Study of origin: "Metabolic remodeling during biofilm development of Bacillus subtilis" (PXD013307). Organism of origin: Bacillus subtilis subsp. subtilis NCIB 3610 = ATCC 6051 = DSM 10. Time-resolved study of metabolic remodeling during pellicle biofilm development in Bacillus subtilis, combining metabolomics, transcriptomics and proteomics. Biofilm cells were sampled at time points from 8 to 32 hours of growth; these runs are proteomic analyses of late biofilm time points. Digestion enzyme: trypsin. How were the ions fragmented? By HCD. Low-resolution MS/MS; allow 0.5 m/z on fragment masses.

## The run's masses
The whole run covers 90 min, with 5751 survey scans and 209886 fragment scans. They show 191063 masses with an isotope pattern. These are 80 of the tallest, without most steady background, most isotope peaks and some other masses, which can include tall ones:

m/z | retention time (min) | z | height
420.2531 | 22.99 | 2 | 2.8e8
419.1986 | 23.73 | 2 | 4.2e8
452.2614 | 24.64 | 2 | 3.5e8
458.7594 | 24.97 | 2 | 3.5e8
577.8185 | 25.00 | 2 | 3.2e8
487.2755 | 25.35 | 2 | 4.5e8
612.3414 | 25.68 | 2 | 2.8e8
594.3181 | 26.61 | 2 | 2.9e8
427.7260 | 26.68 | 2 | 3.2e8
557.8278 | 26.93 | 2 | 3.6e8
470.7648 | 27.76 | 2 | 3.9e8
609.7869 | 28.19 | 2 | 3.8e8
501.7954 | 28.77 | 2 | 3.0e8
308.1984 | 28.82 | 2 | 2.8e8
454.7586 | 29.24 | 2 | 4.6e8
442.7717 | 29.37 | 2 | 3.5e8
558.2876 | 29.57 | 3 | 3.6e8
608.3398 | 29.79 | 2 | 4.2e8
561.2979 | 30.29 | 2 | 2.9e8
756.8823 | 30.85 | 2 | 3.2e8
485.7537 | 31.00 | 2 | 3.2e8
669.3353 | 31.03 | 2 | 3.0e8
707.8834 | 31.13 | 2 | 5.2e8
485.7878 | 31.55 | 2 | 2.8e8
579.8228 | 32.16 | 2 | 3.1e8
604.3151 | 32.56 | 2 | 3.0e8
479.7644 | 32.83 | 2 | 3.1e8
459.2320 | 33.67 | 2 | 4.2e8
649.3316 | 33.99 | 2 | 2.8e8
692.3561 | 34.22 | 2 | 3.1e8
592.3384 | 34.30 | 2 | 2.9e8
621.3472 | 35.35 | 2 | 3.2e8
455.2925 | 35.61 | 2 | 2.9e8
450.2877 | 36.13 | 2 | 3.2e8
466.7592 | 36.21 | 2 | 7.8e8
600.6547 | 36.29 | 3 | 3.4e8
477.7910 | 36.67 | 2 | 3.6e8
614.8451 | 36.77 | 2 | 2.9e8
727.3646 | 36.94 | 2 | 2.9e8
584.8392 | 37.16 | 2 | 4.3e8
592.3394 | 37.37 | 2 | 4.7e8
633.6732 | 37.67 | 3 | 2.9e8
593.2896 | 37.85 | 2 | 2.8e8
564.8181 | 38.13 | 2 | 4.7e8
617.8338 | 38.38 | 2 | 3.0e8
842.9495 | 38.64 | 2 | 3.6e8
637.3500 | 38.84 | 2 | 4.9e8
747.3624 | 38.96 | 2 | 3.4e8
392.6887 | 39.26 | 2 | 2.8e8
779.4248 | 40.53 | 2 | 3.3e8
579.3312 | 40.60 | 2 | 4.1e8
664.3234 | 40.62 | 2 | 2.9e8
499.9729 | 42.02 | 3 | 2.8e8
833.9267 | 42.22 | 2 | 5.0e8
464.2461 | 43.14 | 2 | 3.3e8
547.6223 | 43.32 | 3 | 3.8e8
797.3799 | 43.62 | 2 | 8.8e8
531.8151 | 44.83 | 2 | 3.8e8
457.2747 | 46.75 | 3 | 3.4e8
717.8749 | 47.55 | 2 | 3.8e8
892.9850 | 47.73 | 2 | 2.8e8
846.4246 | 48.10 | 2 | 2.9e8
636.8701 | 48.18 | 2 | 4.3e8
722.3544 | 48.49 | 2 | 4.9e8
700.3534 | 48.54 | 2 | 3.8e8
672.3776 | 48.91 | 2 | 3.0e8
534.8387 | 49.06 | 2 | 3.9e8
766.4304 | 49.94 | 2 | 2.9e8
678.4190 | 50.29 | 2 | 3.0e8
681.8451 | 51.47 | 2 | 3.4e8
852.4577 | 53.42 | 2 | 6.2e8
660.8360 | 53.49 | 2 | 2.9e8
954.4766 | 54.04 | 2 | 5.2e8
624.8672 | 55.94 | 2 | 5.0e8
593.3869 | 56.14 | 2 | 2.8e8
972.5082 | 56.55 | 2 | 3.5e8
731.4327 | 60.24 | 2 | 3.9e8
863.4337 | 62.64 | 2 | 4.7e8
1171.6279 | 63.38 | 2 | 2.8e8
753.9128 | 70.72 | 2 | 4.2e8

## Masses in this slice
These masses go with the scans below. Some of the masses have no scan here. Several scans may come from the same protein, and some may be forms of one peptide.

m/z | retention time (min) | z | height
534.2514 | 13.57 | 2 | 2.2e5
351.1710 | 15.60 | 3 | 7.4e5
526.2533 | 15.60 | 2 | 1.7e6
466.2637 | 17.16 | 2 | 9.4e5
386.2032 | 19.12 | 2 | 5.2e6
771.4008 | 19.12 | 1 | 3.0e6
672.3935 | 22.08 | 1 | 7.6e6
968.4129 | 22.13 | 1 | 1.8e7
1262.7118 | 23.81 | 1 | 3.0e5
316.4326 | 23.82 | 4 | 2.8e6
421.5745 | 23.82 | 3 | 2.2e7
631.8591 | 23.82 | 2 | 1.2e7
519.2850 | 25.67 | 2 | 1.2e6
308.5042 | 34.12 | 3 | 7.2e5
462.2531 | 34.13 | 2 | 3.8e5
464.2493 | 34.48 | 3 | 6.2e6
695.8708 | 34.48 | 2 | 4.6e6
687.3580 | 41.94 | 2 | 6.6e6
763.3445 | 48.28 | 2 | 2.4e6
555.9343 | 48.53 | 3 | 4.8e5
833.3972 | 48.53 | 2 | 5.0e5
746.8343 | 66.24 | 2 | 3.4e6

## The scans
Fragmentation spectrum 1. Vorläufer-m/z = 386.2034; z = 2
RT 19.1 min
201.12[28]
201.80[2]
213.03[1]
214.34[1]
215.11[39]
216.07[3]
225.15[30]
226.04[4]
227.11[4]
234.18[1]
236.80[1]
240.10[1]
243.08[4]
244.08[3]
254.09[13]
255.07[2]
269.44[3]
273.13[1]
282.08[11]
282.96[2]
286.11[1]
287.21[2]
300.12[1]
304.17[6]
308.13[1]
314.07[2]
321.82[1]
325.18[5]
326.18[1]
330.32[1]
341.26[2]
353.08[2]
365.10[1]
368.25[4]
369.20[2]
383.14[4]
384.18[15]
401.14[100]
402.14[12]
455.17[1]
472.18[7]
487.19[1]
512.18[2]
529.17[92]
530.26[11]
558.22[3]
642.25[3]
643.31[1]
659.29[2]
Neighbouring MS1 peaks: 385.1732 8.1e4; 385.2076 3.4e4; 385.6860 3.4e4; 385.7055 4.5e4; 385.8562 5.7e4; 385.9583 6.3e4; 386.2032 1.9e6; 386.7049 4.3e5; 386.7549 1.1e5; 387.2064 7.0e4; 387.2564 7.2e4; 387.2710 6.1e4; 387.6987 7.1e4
Possible sequences: {"ELGAPER": "99%"}
Fragment ions: 215.11 = a(2), 225.15 = b(2)-H2O, 243.08 = b(2), 282.08 = b(3)-H2O, 304.17 = y(2), 353.08 = b(4)-H2O, 383.14 = y(3)-H2O, 384.18 = y(3)-NH3, 401.14 = y(3), 402.14 = y(3) M+1, 472.18 = y(4), 512.18 = y(5)-NH3, 529.17 = y(5), 530.26 = y(5) M+1, 642.25 = y(6), 643.31 = y(6) M+1

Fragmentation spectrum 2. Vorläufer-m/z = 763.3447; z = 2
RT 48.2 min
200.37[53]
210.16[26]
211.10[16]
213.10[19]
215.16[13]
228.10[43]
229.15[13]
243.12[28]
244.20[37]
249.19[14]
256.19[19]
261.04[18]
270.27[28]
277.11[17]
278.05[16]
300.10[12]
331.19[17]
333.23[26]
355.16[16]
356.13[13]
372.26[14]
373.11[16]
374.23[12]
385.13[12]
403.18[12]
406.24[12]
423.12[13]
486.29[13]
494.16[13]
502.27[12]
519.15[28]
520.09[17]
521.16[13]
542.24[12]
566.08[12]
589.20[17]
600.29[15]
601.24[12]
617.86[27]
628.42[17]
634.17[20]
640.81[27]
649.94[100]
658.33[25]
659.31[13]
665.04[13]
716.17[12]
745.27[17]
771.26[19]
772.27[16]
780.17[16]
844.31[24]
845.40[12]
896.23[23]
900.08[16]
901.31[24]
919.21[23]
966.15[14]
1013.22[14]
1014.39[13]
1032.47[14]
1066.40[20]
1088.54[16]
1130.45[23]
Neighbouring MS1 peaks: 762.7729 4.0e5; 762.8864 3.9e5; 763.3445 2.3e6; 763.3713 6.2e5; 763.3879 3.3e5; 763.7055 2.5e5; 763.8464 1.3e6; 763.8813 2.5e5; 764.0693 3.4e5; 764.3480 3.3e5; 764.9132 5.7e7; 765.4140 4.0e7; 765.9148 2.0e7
Possible sequences: {"QVPASM(+15.99)FDDWWK": "98%"}
Fragment ions: 200.37 = a(2), 210.16 = b(2)-H2O, 228.10 = b(2), 333.23 = y(2), 519.15 = y(3), 634.17 = y(4), 649.94 = y(10)(2+), 896.23 = y(6), 1130.45 = y(8)

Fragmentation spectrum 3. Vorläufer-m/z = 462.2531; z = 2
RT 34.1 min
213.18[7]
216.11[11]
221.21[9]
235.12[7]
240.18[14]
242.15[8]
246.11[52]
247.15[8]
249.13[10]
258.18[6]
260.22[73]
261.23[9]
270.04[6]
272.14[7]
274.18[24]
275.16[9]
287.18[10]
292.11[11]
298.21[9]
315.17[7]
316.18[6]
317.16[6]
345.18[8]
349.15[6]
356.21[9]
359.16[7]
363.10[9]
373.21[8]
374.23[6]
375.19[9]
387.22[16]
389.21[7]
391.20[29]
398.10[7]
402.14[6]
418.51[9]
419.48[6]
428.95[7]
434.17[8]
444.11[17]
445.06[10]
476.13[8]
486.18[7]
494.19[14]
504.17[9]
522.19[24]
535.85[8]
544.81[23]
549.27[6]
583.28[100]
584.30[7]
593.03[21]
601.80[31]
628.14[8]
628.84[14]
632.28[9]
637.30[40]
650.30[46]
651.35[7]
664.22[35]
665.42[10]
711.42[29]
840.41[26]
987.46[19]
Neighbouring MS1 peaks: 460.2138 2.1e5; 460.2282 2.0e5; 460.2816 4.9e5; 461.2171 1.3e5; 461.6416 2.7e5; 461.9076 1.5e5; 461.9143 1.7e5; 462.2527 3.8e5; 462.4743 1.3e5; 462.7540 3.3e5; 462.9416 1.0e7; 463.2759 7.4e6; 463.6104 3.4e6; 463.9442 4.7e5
Possible sequences: {"SWKFDIK": "99%"}
Fragment ions: 242.15 = y(2)-H2O, 246.11 = a(2), 260.22 = y(2), 274.18 = b(2), 375.19 = y(3), 402.14 = b(3), 504.17 = y(4)-H2O, 522.19 = y(4), 549.27 = b(4), 632.28 = y(5)-H2O, 650.30 = y(5), 651.35 = y(5) M+1, 664.22 = b(5), 665.42 = b(5) M+1

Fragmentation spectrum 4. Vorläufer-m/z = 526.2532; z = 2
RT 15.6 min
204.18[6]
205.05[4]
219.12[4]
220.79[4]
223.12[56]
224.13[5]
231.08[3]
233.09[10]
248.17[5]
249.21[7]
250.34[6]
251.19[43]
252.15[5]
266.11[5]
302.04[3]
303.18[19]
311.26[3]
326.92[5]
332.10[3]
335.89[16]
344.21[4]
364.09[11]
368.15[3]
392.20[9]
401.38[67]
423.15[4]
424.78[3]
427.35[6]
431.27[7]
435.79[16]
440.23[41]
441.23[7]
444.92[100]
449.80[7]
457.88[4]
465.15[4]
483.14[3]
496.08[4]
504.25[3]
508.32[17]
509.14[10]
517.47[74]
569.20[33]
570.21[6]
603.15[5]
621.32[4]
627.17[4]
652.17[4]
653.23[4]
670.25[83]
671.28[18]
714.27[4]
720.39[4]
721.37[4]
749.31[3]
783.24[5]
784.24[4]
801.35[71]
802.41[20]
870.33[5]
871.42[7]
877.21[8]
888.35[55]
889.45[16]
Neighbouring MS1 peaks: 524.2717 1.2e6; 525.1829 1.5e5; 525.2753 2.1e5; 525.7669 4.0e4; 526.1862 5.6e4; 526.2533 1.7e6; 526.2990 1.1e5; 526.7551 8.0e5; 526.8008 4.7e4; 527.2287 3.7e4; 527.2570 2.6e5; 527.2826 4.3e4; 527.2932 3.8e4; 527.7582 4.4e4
Possible sequences: {"YSMTEHKR": "99%"}
Fragment ions: 223.12 = a(2), 233.09 = b(2)-H2O, 251.19 = b(2), 303.18 = y(2), 335.89 = y(5)(2+), 364.09 = b(3)-H2O, 392.20 = y(6)-H2O(2+), 401.38 = y(6)(2+), 423.15 = y(3)-NH3, 435.79 = y(7)-H2O(2+), 440.23 = y(3), 441.23 = y(3) M+1, 444.92 = y(7)(2+), 465.15 = b(4)-H2O, 483.14 = b(4), 517.47 = p-H2O(2+), 569.20 = y(4), 570.21 = y(4) M+1, 670.25 = y(5), 671.28 = y(5) M+1, 749.31 = b(6), 783.24 = y(6)-H2O, 801.35 = y(6), 802.41 = y(6) M+1, 870.33 = y(7)-H2O, 871.42 = y(7)-NH3, 888.35 = y(7), 889.45 = y(7) M+1

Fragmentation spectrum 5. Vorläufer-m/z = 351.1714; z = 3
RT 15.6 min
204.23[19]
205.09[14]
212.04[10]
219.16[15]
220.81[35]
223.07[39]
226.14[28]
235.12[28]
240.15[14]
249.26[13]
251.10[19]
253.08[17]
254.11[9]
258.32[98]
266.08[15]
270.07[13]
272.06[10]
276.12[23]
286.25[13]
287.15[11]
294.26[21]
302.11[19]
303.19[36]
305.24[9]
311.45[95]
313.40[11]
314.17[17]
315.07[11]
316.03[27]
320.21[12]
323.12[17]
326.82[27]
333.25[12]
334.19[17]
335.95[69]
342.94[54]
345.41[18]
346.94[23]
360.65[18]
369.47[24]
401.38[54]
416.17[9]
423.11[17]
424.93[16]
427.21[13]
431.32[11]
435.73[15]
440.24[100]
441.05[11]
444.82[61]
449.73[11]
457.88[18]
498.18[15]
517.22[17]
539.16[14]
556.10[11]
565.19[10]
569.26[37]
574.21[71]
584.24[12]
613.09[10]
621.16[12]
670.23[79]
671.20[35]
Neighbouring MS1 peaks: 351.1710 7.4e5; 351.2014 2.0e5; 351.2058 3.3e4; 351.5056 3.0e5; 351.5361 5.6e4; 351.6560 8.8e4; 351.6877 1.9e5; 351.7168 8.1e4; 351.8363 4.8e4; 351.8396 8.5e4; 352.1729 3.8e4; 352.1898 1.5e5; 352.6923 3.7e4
The same neutral mass as scan 4, in a different charge state and at about the same time. Shared peaks include that scan's b(2), y(2), y(3), y(4), y(5), y(5)(2+), y(6)(2+) and y(7)(2+).
Possible sequences: {"YSMTEHKR": "99%"}
Fragment ions: 220.81 = y(3)(2+), 223.07 = a(2), 251.10 = b(2), 303.19 = y(2), 335.95 = y(5)(2+), 401.38 = y(6)(2+), 440.24 = y(3), 441.05 = y(3) M+1, 444.82 = y(7)(2+), 569.26 = y(4), 670.23 = y(5), 671.20 = y(5) M+1

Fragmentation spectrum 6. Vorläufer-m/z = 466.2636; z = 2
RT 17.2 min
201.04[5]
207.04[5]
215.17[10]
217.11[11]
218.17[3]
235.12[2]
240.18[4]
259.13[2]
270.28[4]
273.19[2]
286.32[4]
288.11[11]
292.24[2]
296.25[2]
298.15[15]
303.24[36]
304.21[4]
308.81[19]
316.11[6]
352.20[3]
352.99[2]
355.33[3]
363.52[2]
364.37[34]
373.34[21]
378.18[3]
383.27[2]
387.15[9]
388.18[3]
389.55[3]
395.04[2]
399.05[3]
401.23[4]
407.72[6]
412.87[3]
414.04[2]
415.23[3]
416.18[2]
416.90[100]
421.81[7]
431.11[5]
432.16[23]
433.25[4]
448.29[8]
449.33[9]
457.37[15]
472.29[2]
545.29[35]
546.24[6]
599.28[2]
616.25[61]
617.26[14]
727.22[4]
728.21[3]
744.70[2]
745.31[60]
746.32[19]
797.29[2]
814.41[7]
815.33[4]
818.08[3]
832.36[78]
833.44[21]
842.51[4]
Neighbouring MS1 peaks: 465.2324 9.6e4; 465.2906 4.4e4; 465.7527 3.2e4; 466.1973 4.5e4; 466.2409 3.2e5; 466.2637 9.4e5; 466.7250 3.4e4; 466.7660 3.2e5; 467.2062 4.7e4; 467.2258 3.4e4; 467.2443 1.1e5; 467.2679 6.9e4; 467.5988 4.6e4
Possible sequences: {"VSEALEKR": "99%"}
Fragment ions: 288.11 = a(3), 298.15 = b(3)-H2O, 303.24 = y(2), 308.81 = y(5)(2+), 316.11 = b(3), 373.34 = y(6)(2+), 387.15 = b(4), 388.18 = b(4) M+1, 415.23 = y(3)-NH3, 416.90 = y(7)(2+), 432.16 = y(3), 433.25 = y(3) M+1, 457.37 = p-H2O(2+), 545.29 = y(4), 546.24 = y(4) M+1, 599.28 = y(5)-NH3, 616.25 = y(5), 617.26 = y(5) M+1, 745.31 = y(6), 746.32 = y(6) M+1, 814.41 = y(7)-H2O, 832.36 = y(7), 833.44 = y(7) M+1

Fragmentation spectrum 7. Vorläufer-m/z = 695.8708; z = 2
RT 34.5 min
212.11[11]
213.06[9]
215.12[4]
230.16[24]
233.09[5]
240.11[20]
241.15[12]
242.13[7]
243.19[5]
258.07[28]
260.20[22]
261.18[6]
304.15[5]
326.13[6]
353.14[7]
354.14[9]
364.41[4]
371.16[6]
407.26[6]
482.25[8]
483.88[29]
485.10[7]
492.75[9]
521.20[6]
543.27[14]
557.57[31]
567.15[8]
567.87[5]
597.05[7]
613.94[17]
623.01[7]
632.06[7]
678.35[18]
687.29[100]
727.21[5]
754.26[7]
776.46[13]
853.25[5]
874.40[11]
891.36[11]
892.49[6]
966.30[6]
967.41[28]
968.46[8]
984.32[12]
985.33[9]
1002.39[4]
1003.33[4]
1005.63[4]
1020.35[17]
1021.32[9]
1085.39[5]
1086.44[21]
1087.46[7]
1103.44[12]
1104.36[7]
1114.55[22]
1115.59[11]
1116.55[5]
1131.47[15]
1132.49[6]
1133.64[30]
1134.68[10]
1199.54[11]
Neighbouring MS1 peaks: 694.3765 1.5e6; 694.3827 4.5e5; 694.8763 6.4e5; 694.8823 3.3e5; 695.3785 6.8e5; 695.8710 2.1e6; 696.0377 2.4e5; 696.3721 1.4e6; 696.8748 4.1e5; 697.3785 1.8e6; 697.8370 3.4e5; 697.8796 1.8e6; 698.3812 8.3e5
Possible sequences: {"QEIEDRVNFLK": "99%"}
Fragment ions: 230.16 = a(2), 240.11 = b(2)-H2O, 258.07 = b(2), 260.20 = y(2), 353.14 = b(3)-H2O, 354.14 = b(3)-NH3, 371.16 = b(3), 407.26 = y(3), 482.25 = b(4)-H2O, 492.75 = b(8)(2+), 521.20 = y(4), 632.06 = y(10)(2+), 687.29 = p-H2O(2+), 754.26 = b(6)-NH3, 776.46 = y(6), 853.25 = b(7)-NH3, 874.40 = y(7)-NH3, 891.36 = y(7), 892.49 = y(7) M+1, 966.30 = b(8)-H2O, 967.41 = b(8)-NH3, 968.46 = b(8)-NH3 M+1, 984.32 = b(8), 985.33 = b(8) M+1, 1002.39 = y(8)-H2O, 1020.35 = y(8), 1021.32 = y(8) M+1, 1114.55 = b(9)-NH3, 1115.59 = b(9)-NH3 M+1, 1131.47 = b(9), 1132.49 = b(9) M+1, 1133.64 = y(9), 1134.68 = y(9) M+1

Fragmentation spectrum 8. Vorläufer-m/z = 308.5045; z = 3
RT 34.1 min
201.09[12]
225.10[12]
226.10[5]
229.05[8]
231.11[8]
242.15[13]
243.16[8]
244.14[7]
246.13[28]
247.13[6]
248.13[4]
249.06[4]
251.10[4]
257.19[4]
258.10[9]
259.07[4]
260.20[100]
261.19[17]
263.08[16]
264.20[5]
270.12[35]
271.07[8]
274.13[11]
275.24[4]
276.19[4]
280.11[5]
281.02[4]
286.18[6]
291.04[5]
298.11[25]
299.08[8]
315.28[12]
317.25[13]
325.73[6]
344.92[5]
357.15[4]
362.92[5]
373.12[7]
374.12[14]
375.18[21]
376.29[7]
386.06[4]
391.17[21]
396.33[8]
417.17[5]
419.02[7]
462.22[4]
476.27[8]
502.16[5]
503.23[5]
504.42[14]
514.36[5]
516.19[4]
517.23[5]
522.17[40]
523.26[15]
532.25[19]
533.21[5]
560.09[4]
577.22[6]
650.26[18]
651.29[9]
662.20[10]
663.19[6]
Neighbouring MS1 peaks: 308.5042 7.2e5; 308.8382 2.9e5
The same neutral mass as scan 3, at another charge and at about the same time. Shared peaks include that scan's b(2), y(2), y(3), y(4) and y(5).
Possible sequences: {"SWKFDIK": "99%"}
Fragment ions: 242.15 = y(2)-H2O, 246.13 = a(2), 260.20 = y(2), 274.13 = b(2), 374.12 = a(3), 375.18 = y(3), 376.29 = y(3) M+1, 522.17 = y(4), 523.26 = y(4) M+1, 650.26 = y(5), 651.29 = y(5) M+1

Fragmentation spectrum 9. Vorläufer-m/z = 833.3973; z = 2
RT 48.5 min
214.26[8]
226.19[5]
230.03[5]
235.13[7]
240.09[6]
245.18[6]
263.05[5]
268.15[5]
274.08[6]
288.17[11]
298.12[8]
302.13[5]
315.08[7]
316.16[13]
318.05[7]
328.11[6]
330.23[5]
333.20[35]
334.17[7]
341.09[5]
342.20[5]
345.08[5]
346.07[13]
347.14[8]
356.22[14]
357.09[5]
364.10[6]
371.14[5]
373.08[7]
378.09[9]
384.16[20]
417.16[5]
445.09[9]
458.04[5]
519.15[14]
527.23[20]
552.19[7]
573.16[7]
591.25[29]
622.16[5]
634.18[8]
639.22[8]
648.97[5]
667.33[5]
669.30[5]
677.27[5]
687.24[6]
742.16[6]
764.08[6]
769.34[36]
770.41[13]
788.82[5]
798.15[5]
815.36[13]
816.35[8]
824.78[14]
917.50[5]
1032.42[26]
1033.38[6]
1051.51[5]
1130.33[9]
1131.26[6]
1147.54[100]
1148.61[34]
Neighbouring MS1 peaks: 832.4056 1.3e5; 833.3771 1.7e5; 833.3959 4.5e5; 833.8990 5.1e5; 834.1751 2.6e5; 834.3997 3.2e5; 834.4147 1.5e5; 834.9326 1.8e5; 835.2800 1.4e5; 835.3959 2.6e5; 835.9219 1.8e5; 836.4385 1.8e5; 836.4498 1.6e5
Relative to scan 2, this peptide measures about 140.11 Da heavier. Recurring here: scan 2's y(2), y(3) and y(4).
Possible sequences: {"RQVPASMFDDWWK": "99%"}
Fragment ions: 268.15 = b(2)-NH3, 315.08 = y(2)-H2O, 316.16 = y(2)-NH3, 333.20 = y(2), 356.22 = a(3), 384.16 = b(3), 519.15 = y(3), 552.19 = b(5), 622.16 = b(6)-NH3, 634.18 = y(4), 639.22 = b(6), 917.50 = b(8), 1032.42 = b(9), 1033.38 = b(9) M+1, 1130.33 = b(10)-NH3, 1131.26 = b(10)-NH3 M+1, 1147.54 = b(10), 1148.61 = b(10) M+1

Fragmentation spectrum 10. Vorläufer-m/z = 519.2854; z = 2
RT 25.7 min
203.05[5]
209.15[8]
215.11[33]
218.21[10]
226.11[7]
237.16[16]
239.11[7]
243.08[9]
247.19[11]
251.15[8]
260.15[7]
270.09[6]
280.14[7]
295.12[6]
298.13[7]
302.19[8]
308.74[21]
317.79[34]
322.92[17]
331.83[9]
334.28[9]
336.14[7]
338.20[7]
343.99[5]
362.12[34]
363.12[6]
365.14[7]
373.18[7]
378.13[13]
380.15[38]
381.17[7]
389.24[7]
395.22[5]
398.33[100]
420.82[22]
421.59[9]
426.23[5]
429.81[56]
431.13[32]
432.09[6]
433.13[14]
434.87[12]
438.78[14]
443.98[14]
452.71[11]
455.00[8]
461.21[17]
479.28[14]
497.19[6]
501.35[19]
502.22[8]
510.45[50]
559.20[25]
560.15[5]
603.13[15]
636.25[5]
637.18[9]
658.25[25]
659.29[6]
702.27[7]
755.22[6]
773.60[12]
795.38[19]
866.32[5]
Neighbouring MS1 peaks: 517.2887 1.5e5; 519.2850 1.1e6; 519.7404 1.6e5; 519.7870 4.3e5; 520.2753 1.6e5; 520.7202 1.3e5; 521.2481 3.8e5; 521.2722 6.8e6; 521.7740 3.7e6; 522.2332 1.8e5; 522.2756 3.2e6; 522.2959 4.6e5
Possible sequences: {"ELHVKPSID": "99%"}
Fragment ions: 215.11 = a(2), 243.08 = b(2), 247.19 = y(2), 280.14 = y(5)(2+), 362.12 = b(3)-H2O, 380.15 = b(3), 381.17 = b(3) M+1, 398.33 = y(7)(2+), 431.13 = y(4), 432.09 = y(4) M+1, 452.71 = b(8)(2+), 461.21 = b(4)-H2O, 479.28 = b(4), 510.45 = p-H2O(2+), 559.20 = y(5), 560.15 = y(5) M+1, 658.25 = y(6), 659.29 = y(6) M+1, 795.38 = y(7)

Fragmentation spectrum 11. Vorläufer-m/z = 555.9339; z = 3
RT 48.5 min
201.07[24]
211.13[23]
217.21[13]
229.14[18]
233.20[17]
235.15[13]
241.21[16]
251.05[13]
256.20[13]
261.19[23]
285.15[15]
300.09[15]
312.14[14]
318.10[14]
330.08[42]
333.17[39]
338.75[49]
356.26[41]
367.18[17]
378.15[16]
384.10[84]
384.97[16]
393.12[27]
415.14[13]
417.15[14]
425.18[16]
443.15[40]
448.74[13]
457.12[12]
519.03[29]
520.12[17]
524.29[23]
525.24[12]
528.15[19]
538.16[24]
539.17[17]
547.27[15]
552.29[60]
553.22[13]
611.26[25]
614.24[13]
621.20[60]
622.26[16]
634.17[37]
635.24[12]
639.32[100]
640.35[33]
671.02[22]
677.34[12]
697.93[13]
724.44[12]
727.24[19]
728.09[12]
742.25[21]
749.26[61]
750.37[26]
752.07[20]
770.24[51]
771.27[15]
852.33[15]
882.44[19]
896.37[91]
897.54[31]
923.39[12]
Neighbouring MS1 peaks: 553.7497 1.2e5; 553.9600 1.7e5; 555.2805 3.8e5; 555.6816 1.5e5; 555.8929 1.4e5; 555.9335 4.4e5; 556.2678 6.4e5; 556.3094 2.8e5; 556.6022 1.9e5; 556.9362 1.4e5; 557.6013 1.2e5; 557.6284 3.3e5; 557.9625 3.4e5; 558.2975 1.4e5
Same neutral mass as scan 9, in a different charge state and at about the same time. Shared peaks include scan 9's b(3), b(5), b(6), y(2) and y(4).
Possible sequences: {"RQVPASMFDDWWK": "99%"}
Fragment ions: 241.21 = b(4)(2+), 285.15 = b(2), 333.17 = y(2), 356.26 = a(3), 367.18 = b(3)-NH3, 384.10 = b(3), 384.97 = b(3) M+1, 448.74 = y(6)(2+), 524.29 = a(5), 552.29 = b(5), 553.22 = b(5) M+1, 634.17 = y(4), 635.24 = y(4) M+1, 639.32 = b(6), 640.35 = b(6) M+1, 749.26 = y(5), 750.37 = y(5) M+1, 770.24 = b(7), 771.27 = b(7) M+1, 896.37 = y(6), 897.54 = y(6) M+1

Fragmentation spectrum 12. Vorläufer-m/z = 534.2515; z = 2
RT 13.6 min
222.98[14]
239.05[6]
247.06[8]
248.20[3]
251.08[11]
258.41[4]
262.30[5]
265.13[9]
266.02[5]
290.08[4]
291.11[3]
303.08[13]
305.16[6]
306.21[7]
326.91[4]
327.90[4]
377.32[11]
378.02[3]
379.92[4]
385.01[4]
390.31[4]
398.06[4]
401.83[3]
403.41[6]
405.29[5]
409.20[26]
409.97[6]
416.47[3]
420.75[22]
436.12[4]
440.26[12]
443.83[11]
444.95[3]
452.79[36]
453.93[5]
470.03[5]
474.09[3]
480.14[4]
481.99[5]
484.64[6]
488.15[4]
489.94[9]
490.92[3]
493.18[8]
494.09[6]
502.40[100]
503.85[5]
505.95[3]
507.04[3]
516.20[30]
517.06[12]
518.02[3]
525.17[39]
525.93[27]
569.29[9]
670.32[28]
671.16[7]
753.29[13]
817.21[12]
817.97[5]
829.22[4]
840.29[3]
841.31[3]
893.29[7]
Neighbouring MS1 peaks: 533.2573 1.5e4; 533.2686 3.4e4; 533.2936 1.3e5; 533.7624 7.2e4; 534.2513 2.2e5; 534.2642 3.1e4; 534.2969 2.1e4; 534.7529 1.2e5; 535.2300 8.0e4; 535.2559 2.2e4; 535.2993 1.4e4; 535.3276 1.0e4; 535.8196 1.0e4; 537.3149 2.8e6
Relative to scan 5, the neutral mass is about 16.00 Da heavier. Shared peaks include scan 5's b(2), y(2), y(3), y(4) and y(5). Shifted by that mass, divided by the ion's charge: that scan's y(6)(2+) to 409.20, y(7)(2+) to 452.79.
Possible sequences: {"YSM(+15.99)TEHKR": "99%"}
Fragment ions: 222.98 = a(2), 251.08 = b(2), 303.08 = y(2), 398.06 = b(3), 409.20 = y(6)(2+), 440.26 = y(3), 443.83 = y(7)-H2O(2+), 452.79 = y(7)(2+), 525.17 = p-H2O(2+), 569.29 = y(4), 670.32 = y(5), 671.16 = y(5) M+1, 893.29 = b(7)

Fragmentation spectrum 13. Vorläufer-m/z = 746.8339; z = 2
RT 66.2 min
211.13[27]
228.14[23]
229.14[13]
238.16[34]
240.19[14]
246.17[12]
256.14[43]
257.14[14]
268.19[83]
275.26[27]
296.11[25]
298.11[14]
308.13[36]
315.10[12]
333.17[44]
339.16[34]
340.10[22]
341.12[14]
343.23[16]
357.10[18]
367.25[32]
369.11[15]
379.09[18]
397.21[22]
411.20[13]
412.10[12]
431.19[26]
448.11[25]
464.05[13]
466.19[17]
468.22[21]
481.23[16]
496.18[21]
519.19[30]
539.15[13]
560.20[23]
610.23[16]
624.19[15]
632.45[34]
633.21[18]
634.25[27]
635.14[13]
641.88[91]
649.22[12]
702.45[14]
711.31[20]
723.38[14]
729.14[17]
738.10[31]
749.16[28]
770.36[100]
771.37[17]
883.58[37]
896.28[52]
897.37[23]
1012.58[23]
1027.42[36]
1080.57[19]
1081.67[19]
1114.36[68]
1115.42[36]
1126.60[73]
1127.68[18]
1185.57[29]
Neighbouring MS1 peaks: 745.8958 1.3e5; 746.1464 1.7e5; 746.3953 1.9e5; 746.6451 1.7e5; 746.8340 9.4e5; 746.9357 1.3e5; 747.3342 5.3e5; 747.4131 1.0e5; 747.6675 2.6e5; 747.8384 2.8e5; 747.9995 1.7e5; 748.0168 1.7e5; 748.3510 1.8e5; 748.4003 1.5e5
Relative to scan 2, this peptide measures about 33.02 Da lighter. Shared peaks include that scan's y(2), y(3), y(4) and y(6).
Possible sequences: {"(-17.03)-QVPASMFDDWWK": "99%"}
Fragment ions: 211.13 = b(2), 308.13 = b(3), 315.10 = y(2)-H2O, 333.17 = y(2), 379.09 = b(4), 448.11 = b(5)-H2O, 466.19 = b(5), 519.19 = y(3), 634.25 = y(4), 635.14 = y(4) M+1, 641.88 = y(10)(2+), 738.10 = p-H2O(2+), 749.16 = y(5), 896.28 = y(6), 897.37 = y(6) M+1, 1027.42 = y(7), 1114.36 = y(8), 1115.42 = y(8) M+1, 1185.57 = y(9)

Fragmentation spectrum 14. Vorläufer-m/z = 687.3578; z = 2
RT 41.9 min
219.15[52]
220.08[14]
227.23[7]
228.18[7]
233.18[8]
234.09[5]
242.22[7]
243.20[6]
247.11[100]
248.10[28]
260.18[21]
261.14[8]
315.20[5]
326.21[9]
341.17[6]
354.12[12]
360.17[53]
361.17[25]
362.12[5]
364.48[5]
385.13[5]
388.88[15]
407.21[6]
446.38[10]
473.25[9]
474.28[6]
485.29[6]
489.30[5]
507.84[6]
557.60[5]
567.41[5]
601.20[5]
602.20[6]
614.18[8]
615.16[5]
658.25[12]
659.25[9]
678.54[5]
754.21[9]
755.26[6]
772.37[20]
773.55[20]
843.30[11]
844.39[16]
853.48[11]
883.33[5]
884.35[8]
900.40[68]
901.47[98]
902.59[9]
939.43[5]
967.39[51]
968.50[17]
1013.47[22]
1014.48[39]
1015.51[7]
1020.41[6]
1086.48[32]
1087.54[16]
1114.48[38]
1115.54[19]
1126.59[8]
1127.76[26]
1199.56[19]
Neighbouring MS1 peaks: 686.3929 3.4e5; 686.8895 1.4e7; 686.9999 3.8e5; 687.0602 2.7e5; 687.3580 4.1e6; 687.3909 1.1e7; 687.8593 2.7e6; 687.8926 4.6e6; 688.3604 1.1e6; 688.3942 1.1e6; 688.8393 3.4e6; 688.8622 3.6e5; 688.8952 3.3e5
Against scan 7, the neutral mass is about 17.03 Da lighter. Recurring here: that scan's y(2), y(3) and y(8). Shifted by that mass: that scan's b(3) to 354.12, b(8) to 967.39, b(9) to 1114.48.
Possible sequences: {"(-17.03)-QEIEDRVNFLK": "99%"}
Fragment ions: 242.22 = y(2)-H2O, 260.18 = y(2), 326.21 = a(3), 354.12 = b(3), 388.88 = y(6)(2+), 407.21 = y(3), 446.38 = y(7)(2+), 567.41 = y(9)(2+), 678.54 = p-H2O(2+), 754.21 = b(6), 853.48 = b(7), 939.43 = a(8), 967.39 = b(8), 968.50 = b(8) M+1, 1020.41 = y(8), 1114.48 = b(9), 1115.54 = b(9) M+1, 1199.56 = a(10)

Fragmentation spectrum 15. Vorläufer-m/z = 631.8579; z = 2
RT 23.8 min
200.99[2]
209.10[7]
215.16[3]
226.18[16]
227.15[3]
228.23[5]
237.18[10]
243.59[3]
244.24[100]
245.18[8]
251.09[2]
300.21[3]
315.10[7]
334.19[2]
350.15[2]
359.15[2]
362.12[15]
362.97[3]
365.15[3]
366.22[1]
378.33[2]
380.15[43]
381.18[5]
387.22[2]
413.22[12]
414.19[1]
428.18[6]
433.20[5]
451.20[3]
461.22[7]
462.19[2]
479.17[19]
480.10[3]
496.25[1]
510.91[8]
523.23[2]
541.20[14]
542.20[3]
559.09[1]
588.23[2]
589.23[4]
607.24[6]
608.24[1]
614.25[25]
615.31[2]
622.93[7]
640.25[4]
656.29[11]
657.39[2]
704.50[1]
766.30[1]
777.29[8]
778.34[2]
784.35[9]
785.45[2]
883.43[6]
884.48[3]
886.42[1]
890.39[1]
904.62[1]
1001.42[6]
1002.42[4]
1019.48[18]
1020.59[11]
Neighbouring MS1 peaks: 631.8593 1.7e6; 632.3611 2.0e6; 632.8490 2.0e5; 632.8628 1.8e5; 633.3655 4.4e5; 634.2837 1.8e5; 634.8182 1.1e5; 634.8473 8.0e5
Against scan 10, the neutral mass is about 225.14 Da heavier. Shared peaks include that scan's b(3) and b(4). Shifted by that mass, divided by the ion's charge: that scan's y(4) to 656.29 (y(6) here), y(5) to 784.35 (y(7) here), y(6) to 883.43 (y(8) here), y(7)(2+) to 510.91 (y(9)(2+) here).
Possible sequences: {"ELHVKPSIDPK": "99%"}
Fragment ions: 215.16 = a(2), 226.18 = y(2)-H2O, 244.24 = y(2), 359.15 = y(3), 362.12 = b(3)-H2O, 362.97 = b(3)-H2O M+1, 380.15 = b(3), 381.18 = b(3) M+1, 451.20 = a(4), 461.22 = b(4)-H2O, 462.19 = b(4)-H2O M+1, 479.17 = b(4), 480.10 = b(4) M+1, 510.91 = y(9)(2+), 541.20 = y(5)-H2O, 589.23 = b(5)-H2O, 607.24 = b(5), 608.24 = b(5) M+1, 622.93 = p-H2O(2+), 656.29 = y(6), 657.39 = y(6) M+1, 784.35 = y(7), 785.45 = y(7) M+1, 883.43 = y(8), 884.48 = y(8) M+1, 1001.42 = b(9)-H2O, 1019.48 = b(9)

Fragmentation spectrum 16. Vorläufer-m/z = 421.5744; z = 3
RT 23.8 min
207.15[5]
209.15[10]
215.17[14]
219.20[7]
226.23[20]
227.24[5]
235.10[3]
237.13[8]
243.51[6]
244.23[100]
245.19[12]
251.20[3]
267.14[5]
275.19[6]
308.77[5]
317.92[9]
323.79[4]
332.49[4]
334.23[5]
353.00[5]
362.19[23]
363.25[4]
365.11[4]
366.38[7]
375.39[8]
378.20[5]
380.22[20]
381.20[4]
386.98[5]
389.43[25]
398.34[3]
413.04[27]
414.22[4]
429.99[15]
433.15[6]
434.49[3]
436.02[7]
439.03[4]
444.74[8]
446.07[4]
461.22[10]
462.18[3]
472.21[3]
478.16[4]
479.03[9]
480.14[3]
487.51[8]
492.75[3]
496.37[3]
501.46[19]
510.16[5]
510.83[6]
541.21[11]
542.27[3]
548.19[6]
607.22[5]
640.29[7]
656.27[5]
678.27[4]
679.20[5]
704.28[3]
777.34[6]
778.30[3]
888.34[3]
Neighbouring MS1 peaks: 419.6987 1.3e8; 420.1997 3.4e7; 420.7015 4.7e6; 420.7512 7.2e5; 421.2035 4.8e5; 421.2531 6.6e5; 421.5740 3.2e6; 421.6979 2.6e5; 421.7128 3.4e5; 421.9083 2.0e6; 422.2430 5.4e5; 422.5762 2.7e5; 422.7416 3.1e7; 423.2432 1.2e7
Same neutral mass as scan 15, at another charge and at about the same time. Recurring here: that scan's b(3), y(2) and y(6).
Possible sequences: {"ELHVKPSIDPK": "99%"}
Fragment ions: 215.17 = a(2), 226.23 = y(2)-H2O, 244.23 = y(2), 362.19 = b(3)-H2O, 363.25 = b(3)-H2O M+1, 380.22 = b(3), 381.20 = b(3) M+1, 461.22 = b(4)-H2O, 462.18 = b(4)-H2O M+1, 472.21 = y(4), 501.46 = b(9)-H2O(2+), 656.27 = y(6), 704.28 = b(6)

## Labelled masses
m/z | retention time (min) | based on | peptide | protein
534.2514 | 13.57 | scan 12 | YSM(+15.99)TEHKR | nadE
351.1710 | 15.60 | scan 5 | YSMTEHKR | nadE
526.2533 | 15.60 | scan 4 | YSMTEHKR | nadE
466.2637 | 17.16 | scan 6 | VSEALEKR | nadE
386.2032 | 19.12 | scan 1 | ELGAPER | nadE
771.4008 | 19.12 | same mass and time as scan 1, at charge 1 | ELGAPER | nadE
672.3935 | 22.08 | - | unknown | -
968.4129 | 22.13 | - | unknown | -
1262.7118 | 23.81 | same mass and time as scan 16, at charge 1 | ELHVKPSIDPK | nadE
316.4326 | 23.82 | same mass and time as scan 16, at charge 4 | ELHVKPSIDPK | nadE
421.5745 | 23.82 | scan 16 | ELHVKPSIDPK | nadE
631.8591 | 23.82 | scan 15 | ELHVKPSIDPK | nadE
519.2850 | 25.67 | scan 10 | ELHVKPSID | nadE
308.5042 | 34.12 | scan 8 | SWKFDIK | nadE
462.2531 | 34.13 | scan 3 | SWKFDIK | nadE
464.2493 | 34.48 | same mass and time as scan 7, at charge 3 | QEIEDRVNFLK | nadE
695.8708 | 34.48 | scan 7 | QEIEDRVNFLK | nadE
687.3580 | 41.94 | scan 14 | (-17.03)-QEIEDRVNFLK | nadE
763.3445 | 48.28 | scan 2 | QVPASM(+15.99)FDDWWK | nadE
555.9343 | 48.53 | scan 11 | RQVPASMFDDWWK | nadE
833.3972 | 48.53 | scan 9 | RQVPASMFDDWWK | nadE
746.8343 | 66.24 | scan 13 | (-17.03)-QVPASMFDDWWK | nadE

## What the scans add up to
- Scans 1, 2, 3, 4, 5, 6, 7, 8, 9, 10, 11, 12, 13, 14, 15 and 16: 9 peptides of NH(3)-dependent NAD(+) synthetase (nadE, P08164). These scans cover residues 10-31, 103-109, 196-202 and 245-272 of its 272 residues.